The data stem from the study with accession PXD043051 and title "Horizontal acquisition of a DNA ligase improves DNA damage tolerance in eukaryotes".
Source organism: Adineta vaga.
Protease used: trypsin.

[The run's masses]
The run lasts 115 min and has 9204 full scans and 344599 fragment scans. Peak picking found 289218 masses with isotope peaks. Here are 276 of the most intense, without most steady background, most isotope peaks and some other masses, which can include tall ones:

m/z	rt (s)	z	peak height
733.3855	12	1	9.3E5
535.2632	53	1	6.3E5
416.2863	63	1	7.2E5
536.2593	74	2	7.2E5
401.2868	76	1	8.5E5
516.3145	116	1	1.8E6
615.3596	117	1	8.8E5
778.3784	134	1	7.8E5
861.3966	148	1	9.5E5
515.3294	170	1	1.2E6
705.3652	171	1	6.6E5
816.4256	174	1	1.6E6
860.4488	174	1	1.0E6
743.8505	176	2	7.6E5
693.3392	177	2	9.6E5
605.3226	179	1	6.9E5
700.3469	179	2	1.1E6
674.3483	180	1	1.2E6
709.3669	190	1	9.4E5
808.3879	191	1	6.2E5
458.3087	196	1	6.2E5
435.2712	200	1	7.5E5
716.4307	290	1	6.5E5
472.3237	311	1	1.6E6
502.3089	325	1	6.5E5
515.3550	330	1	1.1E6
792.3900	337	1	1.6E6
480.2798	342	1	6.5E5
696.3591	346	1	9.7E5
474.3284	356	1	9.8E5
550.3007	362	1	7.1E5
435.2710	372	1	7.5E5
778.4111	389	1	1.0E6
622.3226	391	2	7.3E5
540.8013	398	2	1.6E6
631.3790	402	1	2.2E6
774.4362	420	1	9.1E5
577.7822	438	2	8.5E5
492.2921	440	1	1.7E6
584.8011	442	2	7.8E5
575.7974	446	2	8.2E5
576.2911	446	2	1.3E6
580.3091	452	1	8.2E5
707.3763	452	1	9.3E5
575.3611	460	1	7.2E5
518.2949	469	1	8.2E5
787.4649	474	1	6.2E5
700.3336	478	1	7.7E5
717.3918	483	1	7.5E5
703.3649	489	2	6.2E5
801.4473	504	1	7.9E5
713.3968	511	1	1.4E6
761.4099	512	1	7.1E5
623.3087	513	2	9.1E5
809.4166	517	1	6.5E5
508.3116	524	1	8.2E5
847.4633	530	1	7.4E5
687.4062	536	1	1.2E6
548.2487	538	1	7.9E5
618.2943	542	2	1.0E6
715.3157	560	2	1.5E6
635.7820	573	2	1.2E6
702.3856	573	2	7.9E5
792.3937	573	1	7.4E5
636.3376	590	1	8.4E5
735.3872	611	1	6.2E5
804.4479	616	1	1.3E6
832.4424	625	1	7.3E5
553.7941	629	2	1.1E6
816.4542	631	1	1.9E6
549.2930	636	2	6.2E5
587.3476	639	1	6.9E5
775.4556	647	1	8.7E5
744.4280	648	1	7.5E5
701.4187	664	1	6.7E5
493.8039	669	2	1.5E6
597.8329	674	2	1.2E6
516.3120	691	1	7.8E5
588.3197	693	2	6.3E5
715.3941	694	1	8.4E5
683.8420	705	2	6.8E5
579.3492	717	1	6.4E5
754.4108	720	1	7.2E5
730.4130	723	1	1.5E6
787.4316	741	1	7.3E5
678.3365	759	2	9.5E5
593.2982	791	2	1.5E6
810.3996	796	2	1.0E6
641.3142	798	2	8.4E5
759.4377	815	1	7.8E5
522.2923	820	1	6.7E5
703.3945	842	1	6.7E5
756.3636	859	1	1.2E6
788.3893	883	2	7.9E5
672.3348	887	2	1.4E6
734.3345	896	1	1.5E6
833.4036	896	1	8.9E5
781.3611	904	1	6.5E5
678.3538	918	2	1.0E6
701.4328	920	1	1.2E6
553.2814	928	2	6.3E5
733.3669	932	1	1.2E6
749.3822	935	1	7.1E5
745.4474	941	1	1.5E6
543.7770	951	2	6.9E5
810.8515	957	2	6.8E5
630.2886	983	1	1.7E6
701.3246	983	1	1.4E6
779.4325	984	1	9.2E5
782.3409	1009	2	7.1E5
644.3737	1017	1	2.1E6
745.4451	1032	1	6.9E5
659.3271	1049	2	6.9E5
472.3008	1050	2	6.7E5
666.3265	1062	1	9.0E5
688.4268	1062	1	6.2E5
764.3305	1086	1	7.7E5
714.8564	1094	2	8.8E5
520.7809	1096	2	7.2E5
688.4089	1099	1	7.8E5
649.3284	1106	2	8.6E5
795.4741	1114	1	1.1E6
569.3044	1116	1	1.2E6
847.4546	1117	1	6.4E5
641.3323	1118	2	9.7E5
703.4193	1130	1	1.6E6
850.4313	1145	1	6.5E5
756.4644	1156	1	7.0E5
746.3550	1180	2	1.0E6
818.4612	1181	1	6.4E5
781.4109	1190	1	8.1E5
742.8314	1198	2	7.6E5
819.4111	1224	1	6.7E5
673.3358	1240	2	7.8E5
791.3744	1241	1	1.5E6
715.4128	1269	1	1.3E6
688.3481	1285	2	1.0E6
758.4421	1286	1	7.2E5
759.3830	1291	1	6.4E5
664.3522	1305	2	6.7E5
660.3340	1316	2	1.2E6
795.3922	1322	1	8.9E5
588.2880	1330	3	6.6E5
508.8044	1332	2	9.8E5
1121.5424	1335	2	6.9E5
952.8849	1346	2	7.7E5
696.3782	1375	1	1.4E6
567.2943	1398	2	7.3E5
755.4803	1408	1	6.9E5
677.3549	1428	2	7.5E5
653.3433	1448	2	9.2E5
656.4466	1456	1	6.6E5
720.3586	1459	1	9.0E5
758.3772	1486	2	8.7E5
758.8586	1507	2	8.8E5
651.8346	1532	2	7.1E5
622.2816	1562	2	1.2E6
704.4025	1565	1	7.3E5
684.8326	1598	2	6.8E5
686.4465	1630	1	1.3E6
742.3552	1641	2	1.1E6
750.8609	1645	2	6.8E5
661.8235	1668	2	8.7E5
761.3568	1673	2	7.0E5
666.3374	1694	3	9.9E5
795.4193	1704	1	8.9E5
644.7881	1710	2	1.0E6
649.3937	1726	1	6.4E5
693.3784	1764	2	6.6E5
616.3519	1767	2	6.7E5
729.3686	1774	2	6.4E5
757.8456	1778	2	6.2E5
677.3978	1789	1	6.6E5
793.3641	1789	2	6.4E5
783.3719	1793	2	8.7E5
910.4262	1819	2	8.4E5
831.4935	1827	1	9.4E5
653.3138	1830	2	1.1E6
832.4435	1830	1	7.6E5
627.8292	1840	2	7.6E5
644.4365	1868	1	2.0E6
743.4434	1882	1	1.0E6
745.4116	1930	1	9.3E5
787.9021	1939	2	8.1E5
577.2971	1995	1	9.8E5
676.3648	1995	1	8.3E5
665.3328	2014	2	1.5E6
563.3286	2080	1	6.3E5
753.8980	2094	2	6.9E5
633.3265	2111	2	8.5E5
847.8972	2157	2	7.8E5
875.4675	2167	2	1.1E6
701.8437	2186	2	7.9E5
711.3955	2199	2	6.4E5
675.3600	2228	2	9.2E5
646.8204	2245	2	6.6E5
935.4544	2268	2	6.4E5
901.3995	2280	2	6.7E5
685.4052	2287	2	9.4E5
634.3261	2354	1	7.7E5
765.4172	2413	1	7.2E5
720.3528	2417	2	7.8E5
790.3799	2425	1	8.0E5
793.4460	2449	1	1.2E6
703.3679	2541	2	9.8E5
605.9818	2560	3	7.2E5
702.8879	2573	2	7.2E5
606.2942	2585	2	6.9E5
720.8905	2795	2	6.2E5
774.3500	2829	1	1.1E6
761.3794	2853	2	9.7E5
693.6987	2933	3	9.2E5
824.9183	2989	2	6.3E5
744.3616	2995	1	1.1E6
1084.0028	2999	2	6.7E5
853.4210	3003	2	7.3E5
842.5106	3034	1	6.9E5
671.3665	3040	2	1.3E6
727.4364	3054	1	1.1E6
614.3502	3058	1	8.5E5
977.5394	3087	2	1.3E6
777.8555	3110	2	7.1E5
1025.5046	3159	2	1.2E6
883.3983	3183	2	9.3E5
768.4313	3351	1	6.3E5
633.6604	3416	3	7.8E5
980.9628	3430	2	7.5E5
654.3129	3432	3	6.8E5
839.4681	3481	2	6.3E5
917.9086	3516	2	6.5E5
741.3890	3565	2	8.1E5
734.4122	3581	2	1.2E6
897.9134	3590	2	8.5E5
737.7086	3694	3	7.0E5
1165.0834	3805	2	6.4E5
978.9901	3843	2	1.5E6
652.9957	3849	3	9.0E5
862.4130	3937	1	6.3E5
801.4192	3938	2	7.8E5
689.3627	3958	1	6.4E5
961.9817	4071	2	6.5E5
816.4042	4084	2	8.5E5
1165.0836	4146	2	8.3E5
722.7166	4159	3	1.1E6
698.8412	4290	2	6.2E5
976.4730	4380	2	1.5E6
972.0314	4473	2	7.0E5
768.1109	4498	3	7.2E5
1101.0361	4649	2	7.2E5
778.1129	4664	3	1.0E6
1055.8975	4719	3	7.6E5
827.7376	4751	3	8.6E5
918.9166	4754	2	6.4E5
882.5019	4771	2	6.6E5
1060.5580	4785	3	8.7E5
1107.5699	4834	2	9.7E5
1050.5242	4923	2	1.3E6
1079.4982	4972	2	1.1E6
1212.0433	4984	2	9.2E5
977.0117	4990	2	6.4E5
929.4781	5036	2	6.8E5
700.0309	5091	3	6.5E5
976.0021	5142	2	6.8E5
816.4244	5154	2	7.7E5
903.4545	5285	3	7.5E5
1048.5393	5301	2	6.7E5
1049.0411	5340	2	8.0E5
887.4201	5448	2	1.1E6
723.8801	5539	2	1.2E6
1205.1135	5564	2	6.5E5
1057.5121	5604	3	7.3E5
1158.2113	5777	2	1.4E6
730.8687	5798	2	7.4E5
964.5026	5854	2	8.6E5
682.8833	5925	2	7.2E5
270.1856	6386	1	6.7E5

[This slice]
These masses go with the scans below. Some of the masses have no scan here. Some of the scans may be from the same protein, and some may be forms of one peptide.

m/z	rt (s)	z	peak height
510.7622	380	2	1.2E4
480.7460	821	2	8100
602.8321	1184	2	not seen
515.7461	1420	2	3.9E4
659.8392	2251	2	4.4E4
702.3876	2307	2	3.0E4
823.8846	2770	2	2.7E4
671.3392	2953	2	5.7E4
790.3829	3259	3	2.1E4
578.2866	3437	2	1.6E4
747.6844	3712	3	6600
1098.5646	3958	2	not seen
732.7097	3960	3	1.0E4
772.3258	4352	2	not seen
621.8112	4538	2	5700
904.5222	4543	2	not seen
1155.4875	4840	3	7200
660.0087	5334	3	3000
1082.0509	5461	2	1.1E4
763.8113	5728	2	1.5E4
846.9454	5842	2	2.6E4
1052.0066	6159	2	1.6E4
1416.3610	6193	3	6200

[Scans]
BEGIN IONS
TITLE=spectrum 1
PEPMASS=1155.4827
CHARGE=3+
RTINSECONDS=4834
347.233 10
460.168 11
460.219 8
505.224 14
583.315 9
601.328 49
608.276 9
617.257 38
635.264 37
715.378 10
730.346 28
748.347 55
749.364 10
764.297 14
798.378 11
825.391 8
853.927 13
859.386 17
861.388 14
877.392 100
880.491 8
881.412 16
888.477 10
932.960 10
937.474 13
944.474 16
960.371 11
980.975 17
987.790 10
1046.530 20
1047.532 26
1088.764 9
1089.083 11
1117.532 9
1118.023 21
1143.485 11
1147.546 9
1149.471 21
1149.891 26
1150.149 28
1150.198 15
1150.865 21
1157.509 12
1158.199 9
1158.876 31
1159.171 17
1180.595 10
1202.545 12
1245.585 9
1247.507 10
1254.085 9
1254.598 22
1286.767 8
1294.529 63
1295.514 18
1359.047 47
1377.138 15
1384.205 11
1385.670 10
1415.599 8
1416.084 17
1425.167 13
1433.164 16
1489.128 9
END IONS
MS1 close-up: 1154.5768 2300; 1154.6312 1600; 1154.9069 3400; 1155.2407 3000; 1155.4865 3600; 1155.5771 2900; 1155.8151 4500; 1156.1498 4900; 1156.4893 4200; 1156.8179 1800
Rank 1: SLGDDFIEPPSVMSAVGNDDDDDDGTEDFHPR
Assignment confidence: tentative
Protein: SCD domain-containing protein (EDS130_LOCUS31513, A0A815EZ91, Adineta ricciae), if the peptide is right
Matched peaks: 1294.529: y24^2 | 1359.047: y25^2 | 1415.599: y26^2 | 1489.128: y27^2 | 635.264: b6 | 748.347: b7 | 877.392: b8 | 617.257: b6-18 | 730.346: b7-18 | 859.386: b8-18 | 1149.471: precursor-18^3

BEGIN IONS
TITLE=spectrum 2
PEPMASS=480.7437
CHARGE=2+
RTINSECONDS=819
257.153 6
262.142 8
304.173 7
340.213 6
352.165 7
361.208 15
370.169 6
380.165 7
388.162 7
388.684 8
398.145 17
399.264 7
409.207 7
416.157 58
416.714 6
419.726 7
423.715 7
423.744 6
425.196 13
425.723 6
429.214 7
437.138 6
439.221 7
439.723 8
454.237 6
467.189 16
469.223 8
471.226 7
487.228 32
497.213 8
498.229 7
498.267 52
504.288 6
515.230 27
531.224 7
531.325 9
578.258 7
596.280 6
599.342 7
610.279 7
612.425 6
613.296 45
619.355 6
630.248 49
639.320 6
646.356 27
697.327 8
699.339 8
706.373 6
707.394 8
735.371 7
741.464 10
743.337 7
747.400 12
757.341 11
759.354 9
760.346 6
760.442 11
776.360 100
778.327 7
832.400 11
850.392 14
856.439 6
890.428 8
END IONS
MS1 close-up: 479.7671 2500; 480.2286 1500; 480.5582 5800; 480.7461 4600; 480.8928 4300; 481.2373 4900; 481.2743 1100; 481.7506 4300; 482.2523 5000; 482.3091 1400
Rank 1: AIYDHVDK
Assignment confidence: fairly confident
Protein: a variant or close relative of SCD domain-containing protein (EDS130_LOCUS31513, A0A815EZ91, Adineta ricciae)
Matched peaks: 262.142: y2 | 361.208: y3 | 498.267: y4 | 613.296: y5 | 776.360: y6 | 388.684: y6^2 | 699.339: b6 | 380.165: y6-17^2 | 352.165: int(DHV) | 416.157: int(YDH) | 467.189: int(DHVD) | 515.230: int(YDHV)

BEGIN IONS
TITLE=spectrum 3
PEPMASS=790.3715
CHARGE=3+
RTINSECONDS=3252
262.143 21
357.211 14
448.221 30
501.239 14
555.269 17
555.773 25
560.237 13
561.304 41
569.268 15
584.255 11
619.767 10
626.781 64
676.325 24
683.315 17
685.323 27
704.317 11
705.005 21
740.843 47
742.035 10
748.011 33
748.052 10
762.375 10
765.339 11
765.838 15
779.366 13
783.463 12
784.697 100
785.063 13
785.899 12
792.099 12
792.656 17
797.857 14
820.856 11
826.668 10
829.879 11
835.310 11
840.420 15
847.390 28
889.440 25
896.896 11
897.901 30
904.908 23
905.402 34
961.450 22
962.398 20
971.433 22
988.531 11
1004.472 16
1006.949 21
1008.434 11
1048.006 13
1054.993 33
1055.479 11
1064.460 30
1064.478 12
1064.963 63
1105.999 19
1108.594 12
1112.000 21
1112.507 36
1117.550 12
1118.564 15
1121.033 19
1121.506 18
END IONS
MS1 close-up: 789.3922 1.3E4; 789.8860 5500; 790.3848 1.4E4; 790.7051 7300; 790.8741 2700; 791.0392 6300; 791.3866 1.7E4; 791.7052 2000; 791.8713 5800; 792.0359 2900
Rank 1: KLDAFHQC[Carbamidomethyl]HDLDNVDLWDK
Assignment confidence: confident
Protein: a variant or close relative of SCD domain-containing protein (EDS130_LOCUS31513, A0A815EZ91, Adineta ricciae)
Matched peaks: 262.143: y2 | 448.221: y3 | 561.304: y4 | 676.325: y5 | 889.440: y7 | 1004.472: y8 | 1117.550: y9 | 685.323: y11^2 | 765.339: y12^2 | 897.901: y14^2 | 971.433: y15^2 | 1006.949: y16^2 | 1064.460: y17^2 | 357.211: b3 | 569.268: b9^2 | 626.781: b10^2 | 683.315: b11^2 | 740.843: b12^2 | 797.857: b13^2 | 847.390: b14^2 | 904.908: b15^2 | 961.450: b16^2 | 1112.000: b18^2 | 820.856: y13-17^2 | 1112.507: y18-17^2 | 784.697: precursor-17^3 | 765.838: y12^2+i | 905.402: b15^2+i | 1064.963: y17^2+i

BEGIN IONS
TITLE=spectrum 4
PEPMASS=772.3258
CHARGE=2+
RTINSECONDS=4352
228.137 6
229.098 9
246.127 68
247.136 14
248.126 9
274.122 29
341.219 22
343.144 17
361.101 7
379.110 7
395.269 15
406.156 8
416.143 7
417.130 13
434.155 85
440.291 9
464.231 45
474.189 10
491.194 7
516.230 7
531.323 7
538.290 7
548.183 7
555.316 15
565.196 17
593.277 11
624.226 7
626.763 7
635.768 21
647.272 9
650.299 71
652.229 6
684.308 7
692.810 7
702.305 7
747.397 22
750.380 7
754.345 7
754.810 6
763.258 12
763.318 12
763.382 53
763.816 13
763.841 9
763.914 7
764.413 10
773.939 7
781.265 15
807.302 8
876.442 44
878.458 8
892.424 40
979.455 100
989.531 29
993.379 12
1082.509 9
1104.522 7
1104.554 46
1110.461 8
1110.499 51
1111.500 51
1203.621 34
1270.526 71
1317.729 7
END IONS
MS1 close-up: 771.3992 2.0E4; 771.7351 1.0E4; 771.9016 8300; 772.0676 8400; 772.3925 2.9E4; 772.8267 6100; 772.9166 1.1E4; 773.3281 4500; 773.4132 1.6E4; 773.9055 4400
Rank 1: C[Carbamidomethyl]LC[Carbamidomethyl]MSELGEWMK
Assignment confidence: confident
Protein: a variant or close relative of SCD domain-containing protein (EDS130_LOCUS31513, A0A815EZ91, Adineta ricciae)
Matched peaks: 464.231: y3 | 593.277: y4 | 650.299: y5 | 763.382: y6 | 892.424: y7 | 979.455: y8 | 1110.499: y9 | 1270.526: y10 | 635.768: y10^2 | 274.122: b2 | 434.155: b3 | 565.196: b4 | 652.229: b5 | 781.265: b6 | 626.763: y10-18^2 | 416.143: b3-18 | 763.258: b6-18 | 246.127: a2 | 406.156: a3 | 763.318: precursor-18^2 | 763.816: precursor-17^2 | 361.101: int(C[Carbamidomethyl]MS-18) | 379.110: int(C[Carbamidomethyl]MS) | 1111.500: y9+i

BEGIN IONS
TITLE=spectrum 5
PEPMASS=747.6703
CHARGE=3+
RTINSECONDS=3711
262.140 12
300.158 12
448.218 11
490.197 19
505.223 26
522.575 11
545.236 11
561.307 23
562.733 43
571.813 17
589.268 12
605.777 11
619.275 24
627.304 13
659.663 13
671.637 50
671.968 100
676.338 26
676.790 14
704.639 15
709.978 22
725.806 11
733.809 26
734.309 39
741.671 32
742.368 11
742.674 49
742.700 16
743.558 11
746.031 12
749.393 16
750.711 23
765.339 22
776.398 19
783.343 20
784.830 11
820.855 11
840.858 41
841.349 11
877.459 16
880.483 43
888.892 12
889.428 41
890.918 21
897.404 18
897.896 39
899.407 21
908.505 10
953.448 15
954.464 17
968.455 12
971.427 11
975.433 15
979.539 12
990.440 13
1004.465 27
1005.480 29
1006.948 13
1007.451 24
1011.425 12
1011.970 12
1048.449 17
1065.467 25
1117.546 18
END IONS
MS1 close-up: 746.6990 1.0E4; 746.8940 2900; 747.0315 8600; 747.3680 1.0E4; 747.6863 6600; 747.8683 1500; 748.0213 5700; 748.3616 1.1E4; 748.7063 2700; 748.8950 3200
Relative to scan 3, the neutral mass is about 128.10 Da lighter. Shared peaks include scan 3's y5, y7, y8, y9, y12^2, y14^2, y15^2 and y16^2. Moved by the same mass, divided by the ion's charge: scan 3's b9^2 to 505.223 (b8^2 here), b10^2 to 562.733 (b9^2 here), b11^2 to 619.275 (b10^2 here), b12^2 to 676.790 (b11^2 here), b13^2 to 733.809 (b12^2 here).
Rank 1: LDAFHQC[Carbamidomethyl]HDLDNVDLWDK
Assignment confidence: confident
Protein: a variant or close relative of SCD domain-containing protein (EDS130_LOCUS31513, A0A815EZ91, Adineta ricciae)
Matched peaks: 262.140: y2 | 448.218: y3 | 561.307: y4 | 676.338: y5 | 889.428: y7 | 1004.465: y8 | 1117.546: y9 | 765.339: y12^2 | 897.896: y14^2 | 971.427: y15^2 | 1006.948: y16^2 | 671.637: y16^3 | 709.978: y17^3 | 300.158: b3 | 505.223: b8^2 | 562.733: b9^2 | 619.275: b10^2 | 676.790: b11^2 | 733.809: b12^2 | 783.343: b13^2 | 840.858: b14^2 | 897.404: b15^2 | 990.440: b16^2 | 820.855: y13-17^2 | 888.892: b15-17^2 | 741.671: precursor-18^3 | 671.968: y16^3+i | 734.309: b12^2+i | 1007.451: y16^2+i

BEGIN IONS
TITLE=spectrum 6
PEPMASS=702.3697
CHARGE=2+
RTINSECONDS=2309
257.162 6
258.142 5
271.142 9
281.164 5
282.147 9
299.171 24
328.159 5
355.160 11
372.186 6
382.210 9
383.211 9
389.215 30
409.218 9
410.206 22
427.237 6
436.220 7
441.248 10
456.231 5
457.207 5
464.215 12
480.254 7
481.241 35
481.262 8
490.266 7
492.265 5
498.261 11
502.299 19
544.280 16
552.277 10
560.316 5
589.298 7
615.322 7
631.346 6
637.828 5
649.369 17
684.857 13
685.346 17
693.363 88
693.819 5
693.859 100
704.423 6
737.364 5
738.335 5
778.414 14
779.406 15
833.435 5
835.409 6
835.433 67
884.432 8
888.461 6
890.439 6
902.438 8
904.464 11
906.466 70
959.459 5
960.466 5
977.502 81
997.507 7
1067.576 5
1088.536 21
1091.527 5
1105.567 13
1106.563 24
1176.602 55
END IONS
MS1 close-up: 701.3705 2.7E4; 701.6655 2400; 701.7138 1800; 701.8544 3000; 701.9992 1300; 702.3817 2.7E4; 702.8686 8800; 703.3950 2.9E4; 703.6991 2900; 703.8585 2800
Rank 1: QVAQAAGEFLNQK
Assignment confidence: confident
Protein: a variant or close relative of SCD domain-containing protein (EDS130_LOCUS31513, A0A815EZ91, Adineta ricciae)
Matched peaks: 389.215: y3 | 502.299: y4 | 649.369: y5 | 778.414: y6 | 835.433: y7 | 906.466: y8 | 977.502: y9 | 1105.567: y10 | 1176.602: y11 | 299.171: b3 | 427.237: b4 | 498.261: b5 | 902.438: b9 | 257.162: y2-18 | 258.142: y2-17 | 372.186: y3-17 | 888.461: y8-18 | 1088.536: y10-17 | 544.280: y10-18^2 | 281.164: b3-18 | 282.147: b3-17 | 409.218: b4-18 | 410.206: b4-17 | 480.254: b5-18 | 481.241: b5-17 | 552.277: b6-17 | 737.364: b8-18 | 738.335: b8-17 | 884.432: b9-18 | 997.507: b10-18 | 693.363: precursor-18^2 | 693.859: precursor-17^2 | 271.142: int(AQA) | 328.159: int(QAAG)

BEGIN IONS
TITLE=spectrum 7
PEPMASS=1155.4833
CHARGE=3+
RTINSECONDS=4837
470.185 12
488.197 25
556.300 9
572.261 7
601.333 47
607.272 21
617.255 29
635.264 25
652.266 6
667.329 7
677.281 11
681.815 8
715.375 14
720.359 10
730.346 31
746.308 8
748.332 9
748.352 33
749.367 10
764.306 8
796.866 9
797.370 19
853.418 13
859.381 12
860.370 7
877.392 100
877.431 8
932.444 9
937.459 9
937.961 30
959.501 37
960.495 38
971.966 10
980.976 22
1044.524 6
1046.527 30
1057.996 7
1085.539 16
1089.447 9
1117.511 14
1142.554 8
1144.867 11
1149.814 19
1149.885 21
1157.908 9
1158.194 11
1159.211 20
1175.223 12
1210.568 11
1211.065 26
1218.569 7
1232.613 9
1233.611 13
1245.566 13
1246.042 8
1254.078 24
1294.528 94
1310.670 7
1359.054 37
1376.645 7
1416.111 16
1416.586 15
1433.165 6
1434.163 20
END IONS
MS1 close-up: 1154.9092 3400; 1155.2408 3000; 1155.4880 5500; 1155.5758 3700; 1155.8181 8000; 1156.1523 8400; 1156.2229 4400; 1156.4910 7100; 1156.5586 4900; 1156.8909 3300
Rank 1: SLGDDFIEPPSVMSAVGNDDDDDDGTEDFHPR
Assignment confidence: tentative
Protein: SCD domain-containing protein (EDS130_LOCUS31513, A0A815EZ91, Adineta ricciae), if the peptide is right
Matched peaks: 556.300: y4 | 652.266: y11^2 | 1294.528: y24^2 | 1359.054: y25^2 | 488.197: b5 | 635.264: b6 | 748.352: b7 | 877.392: b8 | 470.185: b5-18 | 617.255: b6-18 | 730.346: b7-18 | 859.381: b8-18 | 607.272: a6 | 720.359: a7 | 1149.814: precursor-17^3
Looks chimeric with: KVDADGSGSITSNELQSALSNGTWSPFNPETVR [z=3] - 601.333: y5 | 715.375: y6 | 959.501: y8 | 1046.527: y9 | 1232.613: y10

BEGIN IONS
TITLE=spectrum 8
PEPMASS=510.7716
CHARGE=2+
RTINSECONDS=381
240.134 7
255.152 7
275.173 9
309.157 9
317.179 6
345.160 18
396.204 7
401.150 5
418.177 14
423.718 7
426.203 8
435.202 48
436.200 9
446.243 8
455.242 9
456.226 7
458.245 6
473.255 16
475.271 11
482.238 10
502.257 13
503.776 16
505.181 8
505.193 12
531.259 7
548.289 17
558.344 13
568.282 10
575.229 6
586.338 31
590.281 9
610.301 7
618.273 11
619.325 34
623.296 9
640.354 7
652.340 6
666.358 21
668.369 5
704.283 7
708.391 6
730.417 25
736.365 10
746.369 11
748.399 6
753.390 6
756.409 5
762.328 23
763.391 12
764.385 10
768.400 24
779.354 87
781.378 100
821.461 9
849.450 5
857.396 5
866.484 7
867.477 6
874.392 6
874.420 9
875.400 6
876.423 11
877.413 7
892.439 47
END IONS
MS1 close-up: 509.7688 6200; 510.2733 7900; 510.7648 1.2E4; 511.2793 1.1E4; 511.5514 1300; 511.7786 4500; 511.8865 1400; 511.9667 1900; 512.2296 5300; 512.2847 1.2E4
Rank 1: KLC[Carbamidomethyl]ALC[Carbamidomethyl]QK
Assignment confidence: confident
Protein: a variant or close relative of SCD domain-containing protein (EDS130_LOCUS31513, A0A815EZ91, Adineta ricciae)
Matched peaks: 275.173: y2 | 435.202: y3 | 548.289: y4 | 619.325: y5 | 779.354: y6 | 892.439: y7 | 473.255: b4 | 586.338: b5 | 746.369: b6 | 874.420: b7 | 418.177: y3-17 | 531.259: y4-17 | 762.328: y6-17 | 455.242: b4-18 | 456.226: b4-17 | 857.396: b7-17 | 558.344: a5 | 502.257: precursor-17^2 | 345.160: int(LC[Carbamidomethyl]A) | 458.245: int(LC[Carbamidomethyl]AL) | 505.193: int(C[Carbamidomethyl]ALC[Carbamidomethyl])

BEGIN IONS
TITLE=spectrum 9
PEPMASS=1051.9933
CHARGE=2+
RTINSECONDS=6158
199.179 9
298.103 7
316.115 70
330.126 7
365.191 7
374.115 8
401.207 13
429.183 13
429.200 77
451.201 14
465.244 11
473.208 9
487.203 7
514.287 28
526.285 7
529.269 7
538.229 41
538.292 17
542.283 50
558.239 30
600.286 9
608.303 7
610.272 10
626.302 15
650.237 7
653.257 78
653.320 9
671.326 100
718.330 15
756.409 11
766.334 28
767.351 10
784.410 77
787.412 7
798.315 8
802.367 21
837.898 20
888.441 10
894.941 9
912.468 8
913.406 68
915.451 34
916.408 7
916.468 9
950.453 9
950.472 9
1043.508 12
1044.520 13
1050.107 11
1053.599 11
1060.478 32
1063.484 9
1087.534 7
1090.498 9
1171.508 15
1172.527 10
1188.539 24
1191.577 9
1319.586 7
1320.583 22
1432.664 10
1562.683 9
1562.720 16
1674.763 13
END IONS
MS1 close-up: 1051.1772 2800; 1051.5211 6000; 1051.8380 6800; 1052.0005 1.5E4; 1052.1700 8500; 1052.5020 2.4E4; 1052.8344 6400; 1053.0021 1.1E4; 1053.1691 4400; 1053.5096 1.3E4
Rank 1: DEALIELMQFFLDSSGC[Carbamidomethyl]K
Assignment confidence: confident
Protein: SCD domain-containing protein (EDS130_LOCUS31513, A0A815EZ91, Adineta ricciae)
Matched peaks: 451.201: y4 | 538.229: y5 | 653.257: y6 | 766.334: y7 | 913.406: y8 | 1060.478: y9 | 1188.539: y10 | 1319.586: y11 | 1432.664: y12 | 837.898: y14^2 | 316.115: b3 | 429.200: b4 | 542.283: b5 | 671.326: b6 | 784.410: b7 | 915.451: b8 | 1043.508: b9 | 1171.508: y10-17 | 298.103: b3-18 | 653.320: b6-18 | 401.207: a4 | 514.287: a5 | 1044.520: b9+i

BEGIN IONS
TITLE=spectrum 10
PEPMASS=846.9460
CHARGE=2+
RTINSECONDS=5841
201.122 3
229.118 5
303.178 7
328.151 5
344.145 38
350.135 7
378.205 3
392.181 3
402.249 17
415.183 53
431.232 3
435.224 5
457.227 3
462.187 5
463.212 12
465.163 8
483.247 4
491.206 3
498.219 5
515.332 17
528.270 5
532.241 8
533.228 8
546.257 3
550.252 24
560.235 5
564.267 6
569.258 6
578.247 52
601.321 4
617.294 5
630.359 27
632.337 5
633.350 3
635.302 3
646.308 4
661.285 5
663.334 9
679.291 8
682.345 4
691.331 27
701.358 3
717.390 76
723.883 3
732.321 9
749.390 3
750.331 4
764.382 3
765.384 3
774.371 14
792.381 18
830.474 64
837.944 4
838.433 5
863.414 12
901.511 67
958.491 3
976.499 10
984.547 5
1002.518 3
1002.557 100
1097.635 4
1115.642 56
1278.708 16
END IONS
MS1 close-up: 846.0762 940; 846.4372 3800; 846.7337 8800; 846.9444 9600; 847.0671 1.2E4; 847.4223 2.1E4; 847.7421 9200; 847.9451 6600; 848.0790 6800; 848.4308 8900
Rank 1: DLDAYLTALSDIVQR
Assignment confidence: confident
Protein: a variant or close relative of SCD domain-containing protein (EDS130_LOCUS31513, A0A815EZ91, Adineta ricciae)
Matched peaks: 303.178: y2 | 402.249: y3 | 515.332: y4 | 630.359: y5 | 717.390: y6 | 830.474: y7 | 901.511: y8 | 1002.557: y9 | 1115.642: y10 | 1278.708: y11 | 229.118: b2 | 344.145: b3 | 415.183: b4 | 578.247: b5 | 691.331: b6 | 792.381: b7 | 863.414: b8 | 976.499: b9 | 984.547: y9-18 | 1097.635: y10-18 | 723.883: y13-18^2 | 560.235: b5-18 | 774.371: b7-18 | 958.491: b9-18 | 201.122: a2 | 550.252: a5 | 663.334: a6 | 764.382: a7 | 837.944: precursor-18^2 | 838.433: precursor-17^2 | 350.135: int(DAY) | 378.205: int(YLT)

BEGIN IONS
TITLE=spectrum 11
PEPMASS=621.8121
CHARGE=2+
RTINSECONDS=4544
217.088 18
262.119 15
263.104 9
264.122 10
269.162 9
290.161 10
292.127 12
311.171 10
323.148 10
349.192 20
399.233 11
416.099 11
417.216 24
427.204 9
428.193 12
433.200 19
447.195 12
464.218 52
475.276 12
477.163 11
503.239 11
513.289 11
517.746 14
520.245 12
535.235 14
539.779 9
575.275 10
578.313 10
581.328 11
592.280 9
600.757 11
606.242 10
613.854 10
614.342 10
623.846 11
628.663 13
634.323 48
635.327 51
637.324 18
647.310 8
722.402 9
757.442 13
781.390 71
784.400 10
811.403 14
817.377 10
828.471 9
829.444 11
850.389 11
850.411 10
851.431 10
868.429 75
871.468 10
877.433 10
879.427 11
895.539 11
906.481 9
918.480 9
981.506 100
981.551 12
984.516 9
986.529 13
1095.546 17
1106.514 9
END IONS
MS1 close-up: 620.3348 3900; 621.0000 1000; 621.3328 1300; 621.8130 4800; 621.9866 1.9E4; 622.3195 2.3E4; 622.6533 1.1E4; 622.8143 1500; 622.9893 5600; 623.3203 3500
Rank 1: FNLSFGLDMAK
Assignment confidence: confident
Protein: a variant or close relative of SCD domain-containing protein (EDS130_LOCUS31513, A0A815EZ91, Adineta ricciae)
Matched peaks: 349.192: y3 | 464.218: y4 | 634.323: y6 | 781.390: y7 | 868.429: y8 | 981.506: y9 | 1095.546: y10 | 262.119: b2 | 447.195: y4-17 | 850.411: y8-18 | 592.280: b5-17 | 292.127: int(SFG)

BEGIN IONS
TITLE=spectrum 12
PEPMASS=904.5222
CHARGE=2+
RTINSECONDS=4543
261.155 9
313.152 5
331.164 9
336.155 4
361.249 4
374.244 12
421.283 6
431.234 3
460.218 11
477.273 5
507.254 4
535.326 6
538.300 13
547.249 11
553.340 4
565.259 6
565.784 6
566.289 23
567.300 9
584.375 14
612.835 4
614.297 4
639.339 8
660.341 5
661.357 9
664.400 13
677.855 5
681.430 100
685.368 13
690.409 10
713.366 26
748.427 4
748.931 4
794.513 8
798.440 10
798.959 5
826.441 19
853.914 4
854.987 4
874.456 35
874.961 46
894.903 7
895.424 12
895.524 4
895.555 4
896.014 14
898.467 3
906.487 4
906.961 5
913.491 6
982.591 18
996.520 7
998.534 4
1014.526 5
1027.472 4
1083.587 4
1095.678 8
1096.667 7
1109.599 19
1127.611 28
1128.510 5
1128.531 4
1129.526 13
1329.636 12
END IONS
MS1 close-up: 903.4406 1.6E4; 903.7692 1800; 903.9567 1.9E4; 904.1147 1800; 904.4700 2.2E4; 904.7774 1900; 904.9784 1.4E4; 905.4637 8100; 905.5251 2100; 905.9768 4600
Rank 1: LLTDH[Oxidation]FIGTLPPLLNK
Assignment confidence: doubtful
Protein: a variant or close relative of SCD domain-containing protein (EDS130_LOCUS31513, A0A815EZ91, Adineta ricciae), if the peptide is right
Matched peaks: 261.155: y2 | 374.244: y3 | 584.375: y5 | 681.430: y6 | 794.513: y7 | 895.555: y8 | 913.491: b8 | 1014.526: b9 | 1127.611: b10 | 612.835: b11^2 | 661.357: b12^2 | 664.400: y6-17 | 996.520: b9-18 | 1109.599: b10-18 | 895.524: precursor-18^2 | 896.014: precursor-17^2 | 421.283: int(LPPL) | 535.326: int(PPLLN)

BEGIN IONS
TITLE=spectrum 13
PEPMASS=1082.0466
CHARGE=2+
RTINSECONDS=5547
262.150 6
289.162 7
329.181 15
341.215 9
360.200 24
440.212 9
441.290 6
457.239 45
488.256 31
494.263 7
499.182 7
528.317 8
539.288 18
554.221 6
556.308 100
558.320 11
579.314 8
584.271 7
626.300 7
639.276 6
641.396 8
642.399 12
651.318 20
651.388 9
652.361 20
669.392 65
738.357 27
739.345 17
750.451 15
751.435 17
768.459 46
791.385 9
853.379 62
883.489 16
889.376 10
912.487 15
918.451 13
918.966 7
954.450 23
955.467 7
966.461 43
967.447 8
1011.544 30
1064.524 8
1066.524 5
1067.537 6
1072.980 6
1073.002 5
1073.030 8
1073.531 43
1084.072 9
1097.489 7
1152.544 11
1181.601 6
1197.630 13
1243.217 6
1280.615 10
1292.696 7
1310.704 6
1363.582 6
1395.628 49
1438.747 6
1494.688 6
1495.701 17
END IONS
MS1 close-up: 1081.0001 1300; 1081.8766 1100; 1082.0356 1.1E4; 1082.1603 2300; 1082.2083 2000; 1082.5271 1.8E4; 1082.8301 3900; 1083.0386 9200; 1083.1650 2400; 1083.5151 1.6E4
Rank 1: TNIQVLVDQWIDSYQANR
Assignment confidence: confident
Protein: SCD domain-containing protein (EDS130_LOCUS31513, A0A815EZ91, Adineta ricciae)
Matched peaks: 289.162: y2 | 360.200: y3 | 488.256: y4 | 651.318: y5 | 738.357: y6 | 853.379: y7 | 966.461: y8 | 1152.544: y9 | 1280.615: y10 | 1395.628: y11 | 1494.688: y12 | 329.181: b3 | 457.239: b4 | 556.308: b5 | 669.392: b6 | 768.459: b7 | 883.489: b8 | 1011.544: b9 | 1197.630: b10 | 1310.704: b11 | 739.345: y12-17^2 | 440.212: b4-17 | 539.288: b5-17 | 651.388: b6-18 | 652.361: b6-17 | 750.451: b7-18 | 751.435: b7-17 | 1292.696: b11-18 | 528.317: a5 | 641.396: a6 | 1073.030: precursor-18^2 | 1073.531: precursor-17^2 | 341.215: int(IQV)
Looks chimeric with: NYFENTDVLIYVIDSSDR [z=2] - 554.221: b4 | 791.385: y7 | 954.450: y8 | 1067.537: y9

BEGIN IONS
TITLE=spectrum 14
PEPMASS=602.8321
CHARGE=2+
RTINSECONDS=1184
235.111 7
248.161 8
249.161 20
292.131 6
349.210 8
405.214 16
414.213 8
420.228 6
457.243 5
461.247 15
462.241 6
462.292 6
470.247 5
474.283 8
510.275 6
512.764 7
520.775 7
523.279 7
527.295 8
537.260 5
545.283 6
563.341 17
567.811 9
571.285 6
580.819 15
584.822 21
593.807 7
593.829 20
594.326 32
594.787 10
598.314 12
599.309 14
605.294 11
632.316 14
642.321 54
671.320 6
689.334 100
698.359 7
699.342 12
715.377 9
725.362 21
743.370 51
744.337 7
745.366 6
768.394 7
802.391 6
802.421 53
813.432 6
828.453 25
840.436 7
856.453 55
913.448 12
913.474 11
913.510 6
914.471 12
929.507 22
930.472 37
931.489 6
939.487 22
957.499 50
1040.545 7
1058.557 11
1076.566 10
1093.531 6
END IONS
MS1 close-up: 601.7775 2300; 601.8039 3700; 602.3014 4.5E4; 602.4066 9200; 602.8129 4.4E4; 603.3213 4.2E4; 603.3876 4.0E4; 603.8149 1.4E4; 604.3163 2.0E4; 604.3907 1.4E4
Rank 1: AADRLDTLTTK
Assignment confidence: confident
Protein: a variant or close relative of SCD domain-containing protein (EDS130_LOCUS31513, A0A815EZ91, Adineta ricciae)
Matched peaks: 248.161: y2 | 349.210: y3 | 462.292: y4 | 563.341: y5 | 474.283: y8^2 | 414.213: b4 | 527.295: b5 | 642.321: b6 | 743.370: b7 | 856.453: b8 | 957.499: b9 | 1058.557: b10 | 523.279: y9-17^2 | 510.275: b5-17 | 725.362: b7-18 | 939.487: b9-18 | 470.247: b9-18^2 | 1040.545: b10-18 | 520.775: b10-18^2 | 715.377: a7 | 929.507: a9 | 593.829: precursor-18^2 | 594.326: precursor-17^2
Looks chimeric with: IYQIGGSNAQR [z=2] - 405.214: b3 | 632.316: y6 | 689.334: y7 | 802.421: y8 | 930.472: y9

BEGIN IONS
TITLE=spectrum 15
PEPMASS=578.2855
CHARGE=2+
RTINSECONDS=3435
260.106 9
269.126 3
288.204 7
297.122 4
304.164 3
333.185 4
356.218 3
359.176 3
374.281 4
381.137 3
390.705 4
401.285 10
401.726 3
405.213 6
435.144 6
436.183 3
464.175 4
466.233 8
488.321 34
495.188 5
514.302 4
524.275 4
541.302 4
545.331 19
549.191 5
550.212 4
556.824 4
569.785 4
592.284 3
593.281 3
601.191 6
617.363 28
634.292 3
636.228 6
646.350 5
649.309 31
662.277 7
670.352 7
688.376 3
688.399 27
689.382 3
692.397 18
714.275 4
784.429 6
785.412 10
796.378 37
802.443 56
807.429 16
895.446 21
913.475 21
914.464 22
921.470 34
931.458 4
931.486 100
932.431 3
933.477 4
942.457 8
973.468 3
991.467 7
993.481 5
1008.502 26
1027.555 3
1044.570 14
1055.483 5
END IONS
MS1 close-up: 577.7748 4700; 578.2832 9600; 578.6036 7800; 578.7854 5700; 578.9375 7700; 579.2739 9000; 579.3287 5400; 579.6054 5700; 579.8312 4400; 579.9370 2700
Rank 1: FSNDFGDIIK
Assignment confidence: confident
Protein: a variant or close relative of SCD domain-containing protein (EDS130_LOCUS31513, A0A815EZ91, Adineta ricciae)
Matched peaks: 545.331: y5 | 692.397: y6 | 807.429: y7 | 921.470: y8 | 1008.502: y9 | 464.175: b4 | 436.183: a4

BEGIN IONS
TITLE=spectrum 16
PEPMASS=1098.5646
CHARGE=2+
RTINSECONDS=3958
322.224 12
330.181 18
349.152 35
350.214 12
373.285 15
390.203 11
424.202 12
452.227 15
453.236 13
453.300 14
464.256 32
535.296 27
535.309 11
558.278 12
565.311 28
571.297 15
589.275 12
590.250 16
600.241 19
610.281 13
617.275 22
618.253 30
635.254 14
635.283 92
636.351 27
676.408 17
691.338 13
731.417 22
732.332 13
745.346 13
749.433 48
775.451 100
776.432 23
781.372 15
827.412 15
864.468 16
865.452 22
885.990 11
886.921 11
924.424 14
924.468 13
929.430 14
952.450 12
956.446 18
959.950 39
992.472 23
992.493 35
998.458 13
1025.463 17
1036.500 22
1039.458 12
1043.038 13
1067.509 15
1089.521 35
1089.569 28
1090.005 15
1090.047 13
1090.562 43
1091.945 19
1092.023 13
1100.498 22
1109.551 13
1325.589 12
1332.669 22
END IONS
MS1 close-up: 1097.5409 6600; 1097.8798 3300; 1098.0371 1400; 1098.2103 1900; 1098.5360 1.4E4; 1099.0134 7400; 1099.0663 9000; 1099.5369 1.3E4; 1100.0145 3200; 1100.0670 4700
Rank 1: LVHNATIDGDAWQPLINYR
Assignment confidence: confident
Protein: a variant or close relative of SCD domain-containing protein (EDS130_LOCUS31513, A0A815EZ91, Adineta ricciae)
Matched peaks: 452.227: y3 | 565.311: y4 | 775.451: y6 | 1089.569: y8 | 1332.669: y11 | 992.493: y17^2 | 350.214: b3 | 464.256: b4 | 535.296: b5 | 636.351: b6 | 749.433: b7 | 864.468: b8 | 1036.500: b10 | 731.417: b7-18 | 1089.521: b11-18 | 322.224: a3 | 1090.047: precursor-17^2

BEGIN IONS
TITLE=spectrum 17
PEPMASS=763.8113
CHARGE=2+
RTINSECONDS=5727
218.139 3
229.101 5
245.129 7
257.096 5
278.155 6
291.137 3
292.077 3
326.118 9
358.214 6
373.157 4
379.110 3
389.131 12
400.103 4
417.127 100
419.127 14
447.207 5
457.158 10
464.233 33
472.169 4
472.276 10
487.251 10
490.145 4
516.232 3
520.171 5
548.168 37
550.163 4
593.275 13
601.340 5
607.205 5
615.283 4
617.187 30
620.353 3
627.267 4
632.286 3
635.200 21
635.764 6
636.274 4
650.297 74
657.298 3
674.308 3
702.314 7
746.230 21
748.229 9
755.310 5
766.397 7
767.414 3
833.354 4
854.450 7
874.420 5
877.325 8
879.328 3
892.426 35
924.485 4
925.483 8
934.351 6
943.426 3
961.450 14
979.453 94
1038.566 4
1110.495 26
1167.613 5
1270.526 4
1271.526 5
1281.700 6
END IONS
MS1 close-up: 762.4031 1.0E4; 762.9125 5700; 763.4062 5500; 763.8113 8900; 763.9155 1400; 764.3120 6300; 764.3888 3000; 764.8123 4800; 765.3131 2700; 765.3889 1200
Against scan 4, this peptide measures about 17.03 Da lighter. Recurring here: that scan's y3, y4, y5, y7, y8, y9, y10 and y10^2. Moved by the same mass: scan 4's b2 to 257.096, b3 to 417.127, b4 to 548.168, b5 to 635.200.
Rank 1: C[Pyro-carbamidomethyl]LC[Carbamidomethyl]MSELGEWMK
Assignment confidence: leaning
Protein: a variant or close relative of SCD domain-containing protein (EDS130_LOCUS31513, A0A815EZ91, Adineta ricciae), if the peptide is right
Matched peaks: 278.155: y2 | 464.233: y3 | 593.275: y4 | 650.297: y5 | 892.426: y7 | 979.453: y8 | 1110.495: y9 | 1270.526: y10 | 635.764: y10^2 | 257.096: b2 | 417.127: b3 | 548.168: b4 | 635.200: b5 | 877.325: b7 | 934.351: b8 | 447.207: y3-17 | 632.286: y5-18 | 874.420: y7-18 | 961.450: y8-18 | 617.187: b5-18 | 746.230: b6-18 | 229.101: a2 | 389.131: a3 | 520.171: a4 | 607.205: a5 | 292.077: int(C[Carbamidomethyl]M) | 379.110: int(C[Carbamidomethyl]MS) | 1271.526: y10+i

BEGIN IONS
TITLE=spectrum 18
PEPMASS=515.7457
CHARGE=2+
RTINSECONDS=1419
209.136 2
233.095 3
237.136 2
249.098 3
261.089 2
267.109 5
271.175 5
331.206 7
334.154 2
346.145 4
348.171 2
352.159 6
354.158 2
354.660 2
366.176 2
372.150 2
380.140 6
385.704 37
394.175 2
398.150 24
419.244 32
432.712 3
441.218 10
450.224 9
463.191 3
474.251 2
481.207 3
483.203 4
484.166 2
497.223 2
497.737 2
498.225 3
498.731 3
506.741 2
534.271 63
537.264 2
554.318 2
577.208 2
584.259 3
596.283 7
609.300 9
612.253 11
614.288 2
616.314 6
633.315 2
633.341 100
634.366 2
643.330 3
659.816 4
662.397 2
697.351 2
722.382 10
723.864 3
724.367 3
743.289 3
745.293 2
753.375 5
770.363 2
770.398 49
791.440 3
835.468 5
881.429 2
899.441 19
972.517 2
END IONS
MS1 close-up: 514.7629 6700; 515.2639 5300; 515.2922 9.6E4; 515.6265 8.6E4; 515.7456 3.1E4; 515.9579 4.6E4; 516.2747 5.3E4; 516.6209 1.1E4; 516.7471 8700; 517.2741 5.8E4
Rank 1: MEHVDMLR
Assignment confidence: confident
Protein: SCD domain-containing protein (EDS130_LOCUS31513, A0A815EZ91, Adineta ricciae)
Matched peaks: 419.244: y3 | 534.271: y4 | 633.341: y5 | 770.398: y6 | 385.704: y6^2 | 899.441: y7 | 450.224: y7^2 | 261.089: b2 | 398.150: b3 | 497.223: b4 | 743.289: b6 | 372.150: b6^2 | 271.175: y2-17 | 616.314: y5-17 | 753.375: y6-17 | 881.429: y7-18 | 441.218: y7-18^2 | 380.140: b3-18 | 233.095: a2 | 506.741: precursor-18^2 | 237.136: int(HV) | 249.098: int(EH-18) | 267.109: int(EH) | 346.145: int(VDM) | 352.159: int(HVD) | 366.176: int(EHV) | 481.207: int(EHVD) | 483.203: int(HVDM)

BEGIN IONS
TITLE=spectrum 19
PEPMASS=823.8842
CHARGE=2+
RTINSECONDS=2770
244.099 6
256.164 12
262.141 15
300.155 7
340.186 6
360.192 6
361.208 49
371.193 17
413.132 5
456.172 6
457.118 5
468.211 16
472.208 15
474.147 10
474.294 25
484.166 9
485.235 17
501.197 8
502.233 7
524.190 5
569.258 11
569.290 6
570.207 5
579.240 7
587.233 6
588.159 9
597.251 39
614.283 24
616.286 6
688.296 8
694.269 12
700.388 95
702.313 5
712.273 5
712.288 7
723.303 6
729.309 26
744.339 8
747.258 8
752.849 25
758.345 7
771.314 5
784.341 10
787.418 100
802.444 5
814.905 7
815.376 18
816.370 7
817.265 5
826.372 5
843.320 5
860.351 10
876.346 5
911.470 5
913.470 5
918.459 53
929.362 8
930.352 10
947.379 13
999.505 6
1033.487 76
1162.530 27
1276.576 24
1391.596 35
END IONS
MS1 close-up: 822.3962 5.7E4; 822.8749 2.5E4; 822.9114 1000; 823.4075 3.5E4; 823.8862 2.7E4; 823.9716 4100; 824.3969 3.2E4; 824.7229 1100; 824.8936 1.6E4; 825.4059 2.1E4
Rank 1: AAIDNEDMSPEIVDK
Assignment confidence: confident
Protein: a variant or close relative of SCD domain-containing protein (EDS130_LOCUS31513, A0A815EZ91, Adineta ricciae)
Matched peaks: 262.141: y2 | 361.208: y3 | 474.294: y4 | 700.388: y6 | 787.418: y7 | 918.459: y8 | 1033.487: y9 | 1162.530: y10 | 1276.576: y11 | 1391.596: y12 | 752.849: y13^2 | 256.164: b3 | 371.193: b4 | 485.235: b5 | 614.283: b6 | 729.309: b7 | 860.351: b8 | 947.379: b9 | 744.339: y13-17^2 | 468.211: b5-17 | 597.251: b6-17 | 712.273: b7-17 | 843.320: b8-17 | 929.362: b9-18 | 930.352: b9-17 | 815.376: precursor-17^2 | 300.155: int(AID) | 340.186: int(PEI) | 472.208: int(IDNE) | 474.147: int(DNED)

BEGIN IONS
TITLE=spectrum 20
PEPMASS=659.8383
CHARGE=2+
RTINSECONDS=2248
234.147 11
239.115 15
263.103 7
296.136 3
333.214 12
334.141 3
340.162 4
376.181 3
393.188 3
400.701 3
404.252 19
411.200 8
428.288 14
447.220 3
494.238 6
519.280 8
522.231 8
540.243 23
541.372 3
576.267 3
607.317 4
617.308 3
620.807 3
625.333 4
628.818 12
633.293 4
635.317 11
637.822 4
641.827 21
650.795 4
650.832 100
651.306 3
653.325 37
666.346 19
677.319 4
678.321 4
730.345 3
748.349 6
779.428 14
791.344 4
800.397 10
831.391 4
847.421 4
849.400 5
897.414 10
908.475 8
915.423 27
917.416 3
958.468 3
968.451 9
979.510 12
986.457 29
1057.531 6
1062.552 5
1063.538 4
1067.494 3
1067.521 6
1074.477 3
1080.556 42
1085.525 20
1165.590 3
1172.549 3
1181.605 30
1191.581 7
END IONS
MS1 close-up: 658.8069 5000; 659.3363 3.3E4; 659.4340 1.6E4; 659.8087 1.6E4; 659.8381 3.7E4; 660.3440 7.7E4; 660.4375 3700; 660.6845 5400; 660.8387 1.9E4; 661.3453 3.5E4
Rank 1: HTTAEIFDAVSK
Assignment confidence: confident
Protein: a variant or close relative of SCD domain-containing protein (EDS130_LOCUS31513, A0A815EZ91, Adineta ricciae)
Matched peaks: 234.147: y2 | 333.214: y3 | 404.252: y4 | 519.280: y5 | 666.346: y6 | 779.428: y7 | 908.475: y8 | 979.510: y9 | 1080.556: y10 | 1181.605: y11 | 239.115: b2 | 340.162: b3 | 411.200: b4 | 540.243: b5 | 653.325: b6 | 800.397: b7 | 400.701: b7^2 | 915.423: b8 | 986.457: b9 | 1085.525: b10 | 1172.549: b11 | 1062.552: y10-18 | 1063.538: y10-17 | 393.188: b4-18 | 522.231: b5-18 | 635.317: b6-18 | 897.414: b8-18 | 968.451: b9-18 | 1067.521: b10-18 | 625.333: a6 | 958.468: a9 | 1057.531: a10 | 650.832: precursor-18^2 | 263.103: int(FD) | 334.141: int(FDA)

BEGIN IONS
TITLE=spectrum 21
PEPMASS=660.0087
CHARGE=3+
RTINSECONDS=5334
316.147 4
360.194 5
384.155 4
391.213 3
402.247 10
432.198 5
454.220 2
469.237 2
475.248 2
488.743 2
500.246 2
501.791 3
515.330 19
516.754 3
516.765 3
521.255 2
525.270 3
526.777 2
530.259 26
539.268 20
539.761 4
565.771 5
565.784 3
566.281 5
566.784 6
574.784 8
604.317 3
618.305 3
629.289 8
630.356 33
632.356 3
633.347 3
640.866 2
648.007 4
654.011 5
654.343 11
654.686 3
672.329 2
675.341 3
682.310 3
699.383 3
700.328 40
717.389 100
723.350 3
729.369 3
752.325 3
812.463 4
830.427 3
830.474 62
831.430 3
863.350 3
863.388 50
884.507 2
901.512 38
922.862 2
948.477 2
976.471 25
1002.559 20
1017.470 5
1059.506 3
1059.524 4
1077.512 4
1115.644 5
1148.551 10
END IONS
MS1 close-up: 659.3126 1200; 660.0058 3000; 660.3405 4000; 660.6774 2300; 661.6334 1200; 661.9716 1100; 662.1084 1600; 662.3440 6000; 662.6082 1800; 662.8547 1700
Against scan 10, the neutral mass is about 285.13 Da heavier. Shared peaks include that scan's y3, y4, y5, y6, y7, y8, y9 and y10. Moved by the same mass: scan 10's b5 to 863.388 (b7 here), b6 to 976.471 (b8 here), b7 to 1077.512 (b9 here), b8 to 1148.551 (b10 here).
Rank 1: ERDLDAYLTALSDIVQR
Assignment confidence: fairly confident
Protein: a variant or close relative of SCD domain-containing protein (EDS130_LOCUS31513, A0A815EZ91, Adineta ricciae)
Matched peaks: 402.247: y3 | 515.330: y4 | 630.356: y5 | 717.389: y6 | 830.474: y7 | 901.512: y8 | 1002.559: y9 | 1115.644: y10 | 629.289: b5 | 700.328: b6 | 863.388: b7 | 432.198: b7^2 | 976.471: b8 | 488.743: b8^2 | 1077.512: b9 | 539.268: b9^2 | 1148.551: b10 | 574.784: b10^2 | 699.383: y6-18 | 812.463: y7-18 | 384.155: b3-17 | 682.310: b6-18 | 1059.506: b9-18 | 530.259: b9-18^2 | 565.784: b10-18^2 | 723.350: b13-18^2 | 672.329: a6 | 948.477: a8 | 654.011: precursor-18^3 | 654.343: precursor-17^3 | 500.246: int(RDLD)

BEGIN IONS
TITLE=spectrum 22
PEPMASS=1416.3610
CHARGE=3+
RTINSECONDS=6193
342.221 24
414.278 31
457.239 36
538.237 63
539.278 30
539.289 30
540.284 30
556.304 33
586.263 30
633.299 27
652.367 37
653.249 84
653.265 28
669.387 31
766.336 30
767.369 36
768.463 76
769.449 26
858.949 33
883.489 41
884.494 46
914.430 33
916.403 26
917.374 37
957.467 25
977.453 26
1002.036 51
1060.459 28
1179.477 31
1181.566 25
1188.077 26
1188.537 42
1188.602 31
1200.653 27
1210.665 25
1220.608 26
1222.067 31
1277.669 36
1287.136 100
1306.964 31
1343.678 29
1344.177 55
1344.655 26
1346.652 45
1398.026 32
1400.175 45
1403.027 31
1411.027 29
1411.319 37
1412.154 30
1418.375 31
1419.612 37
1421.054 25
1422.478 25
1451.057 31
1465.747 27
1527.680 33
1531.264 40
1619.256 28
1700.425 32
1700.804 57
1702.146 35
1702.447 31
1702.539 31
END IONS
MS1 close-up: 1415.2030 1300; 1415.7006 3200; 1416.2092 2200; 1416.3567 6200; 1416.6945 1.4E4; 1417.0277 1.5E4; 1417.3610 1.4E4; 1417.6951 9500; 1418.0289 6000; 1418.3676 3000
Against scan 13, the neutral mass is about 2083.98 Da heavier. The peaks in common include scan 13's b4, b5, b6, b7 and b8.
Rank 1: TNIQVLVDQWIDSYQANRDEALIELMQFFLDSSGC[Carbamidomethyl]K
Assignment confidence: fairly confident
Protein: SCD domain-containing protein (EDS130_LOCUS31513, A0A815EZ91, Adineta ricciae)
Matched peaks: 538.237: y5 | 653.249: y6 | 766.336: y7 | 1060.459: y9 | 1188.537: y10 | 1306.964: y33^3 | 1344.655: y34^3 | 457.239: b4 | 556.304: b5 | 669.387: b6 | 768.463: b7 | 883.489: b8 | 1287.136: b22^2 | 1343.678: b23^2 | 586.263: y10-17^2 | 539.278: b5-17 | 652.367: b6-17 | 1222.067: b21-17^2 | 884.494: b8+i | 1344.177: b23^2+i

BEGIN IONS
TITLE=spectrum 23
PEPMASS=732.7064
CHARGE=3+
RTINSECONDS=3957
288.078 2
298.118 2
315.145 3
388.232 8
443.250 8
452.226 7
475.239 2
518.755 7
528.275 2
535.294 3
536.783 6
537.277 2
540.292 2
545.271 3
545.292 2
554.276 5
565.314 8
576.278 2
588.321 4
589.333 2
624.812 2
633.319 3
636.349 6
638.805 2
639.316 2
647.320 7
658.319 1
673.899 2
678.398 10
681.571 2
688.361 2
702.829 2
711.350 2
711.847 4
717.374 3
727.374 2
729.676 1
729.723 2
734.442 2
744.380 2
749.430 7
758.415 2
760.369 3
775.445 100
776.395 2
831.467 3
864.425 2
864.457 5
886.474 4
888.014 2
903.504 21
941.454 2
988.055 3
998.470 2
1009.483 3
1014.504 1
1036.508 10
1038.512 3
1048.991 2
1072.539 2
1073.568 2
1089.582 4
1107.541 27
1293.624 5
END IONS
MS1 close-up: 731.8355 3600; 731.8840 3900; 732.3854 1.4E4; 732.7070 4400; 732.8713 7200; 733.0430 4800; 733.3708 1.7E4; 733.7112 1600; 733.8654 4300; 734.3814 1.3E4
The same neutral mass as scan 16, at another charge and at about the same time. Recurring here: that scan's b6, b7, b8, b10, y3, y4, y6 and y8.
Rank 1: LVHNATIDGDAWQPLINYR
Assignment confidence: fairly confident
Protein: a variant or close relative of SCD domain-containing protein (EDS130_LOCUS31513, A0A815EZ91, Adineta ricciae)
Matched peaks: 452.226: y3 | 565.314: y4 | 678.398: y5 | 775.445: y6 | 388.232: y6^2 | 903.504: y7 | 1089.582: y8 | 545.292: y8^2 | 535.294: b5 | 636.349: b6 | 749.430: b7 | 864.457: b8 | 1036.508: b10 | 518.755: b10^2 | 1107.541: b11 | 554.276: b11^2 | 1293.624: b12 | 647.320: b12^2 | 711.350: b13^2 | 758.415: y6-17 | 886.474: y7-17 | 1072.539: y8-17 | 536.783: y8-17^2 | 658.319: y11-17^2 | 545.271: b11-18^2 | 638.805: b12-17^2 | 702.829: b13-17^2 | 315.145: int(WQ)

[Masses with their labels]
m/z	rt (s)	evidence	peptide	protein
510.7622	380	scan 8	KLC[Carbamidomethyl]ALC[Carbamidomethyl]QK	a variant or close relative of SCD domain-containing protein (A0A815EZ91)
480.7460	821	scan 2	AIYDHVDK	a variant or close relative of SCD domain-containing protein (A0A815EZ91)
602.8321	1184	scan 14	AADRLDTLTTK	a variant or close relative of SCD domain-containing protein (A0A815EZ91)
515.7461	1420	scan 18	MEHVDMLR	SCD domain-containing protein (A0A815EZ91)
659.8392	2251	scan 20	HTTAEIFDAVSK	a variant or close relative of SCD domain-containing protein (A0A815EZ91)
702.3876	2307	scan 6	QVAQAAGEFLNQK	a variant or close relative of SCD domain-containing protein (A0A815EZ91)
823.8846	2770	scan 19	AAIDNEDMSPEIVDK	a variant or close relative of SCD domain-containing protein (A0A815EZ91)
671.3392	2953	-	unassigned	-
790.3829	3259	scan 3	KLDAFHQC[Carbamidomethyl]HDLDNVDLWDK	a variant or close relative of SCD domain-containing protein (A0A815EZ91)
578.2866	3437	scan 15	FSNDFGDIIK	a variant or close relative of SCD domain-containing protein (A0A815EZ91)
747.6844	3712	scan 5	LDAFHQC[Carbamidomethyl]HDLDNVDLWDK	a variant or close relative of SCD domain-containing protein (A0A815EZ91)
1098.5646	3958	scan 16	LVHNATIDGDAWQPLINYR	a variant or close relative of SCD domain-containing protein (A0A815EZ91)
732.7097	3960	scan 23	LVHNATIDGDAWQPLINYR	a variant or close relative of SCD domain-containing protein (A0A815EZ91)
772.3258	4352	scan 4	C[Carbamidomethyl]LC[Carbamidomethyl]MSELGEWMK	a variant or close relative of SCD domain-containing protein (A0A815EZ91)
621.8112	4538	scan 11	FNLSFGLDMAK	a variant or close relative of SCD domain-containing protein (A0A815EZ91)
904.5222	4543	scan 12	LLTDH[Oxidation]FIGTLPPLLNK (only a guess)	a variant or close relative of SCD domain-containing protein (A0A815EZ91), if the peptide is right
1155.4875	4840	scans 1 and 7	SLGDDFIEPPSVMSAVGNDDDDDDGTEDFHPR (uncertain)	SCD domain-containing protein (A0A815EZ91), if the peptide is right
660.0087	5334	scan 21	ERDLDAYLTALSDIVQR	a variant or close relative of SCD domain-containing protein (A0A815EZ91)
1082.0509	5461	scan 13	TNIQVLVDQWIDSYQANR	SCD domain-containing protein (A0A815EZ91)
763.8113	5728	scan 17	C[Pyro-carbamidomethyl]LC[Carbamidomethyl]MSELGEWMK (uncertain)	a variant or close relative of SCD domain-containing protein (A0A815EZ91), if the peptide is right
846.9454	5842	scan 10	DLDAYLTALSDIVQR	a variant or close relative of SCD domain-containing protein (A0A815EZ91)
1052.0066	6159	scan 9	DEALIELMQFFLDSSGC[Carbamidomethyl]K	SCD domain-containing protein (A0A815EZ91)
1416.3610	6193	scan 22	TNIQVLVDQWIDSYQANRDEALIELMQFFLDSSGC[Carbamidomethyl]K	SCD domain-containing protein (A0A815EZ91)

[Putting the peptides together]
- Scans 2, 3, 4, 5, 6, 8, 9, 10, 11, 13, 14, 15, 16, 18, 19, 20, 21, 22 and 23: 18 peptides of SCD domain-containing protein (EDS130_LOCUS31513, A0A815EZ91, Adineta ricciae) or of its close relatives. Scans 1, 7, 12 and 17 may belong here too.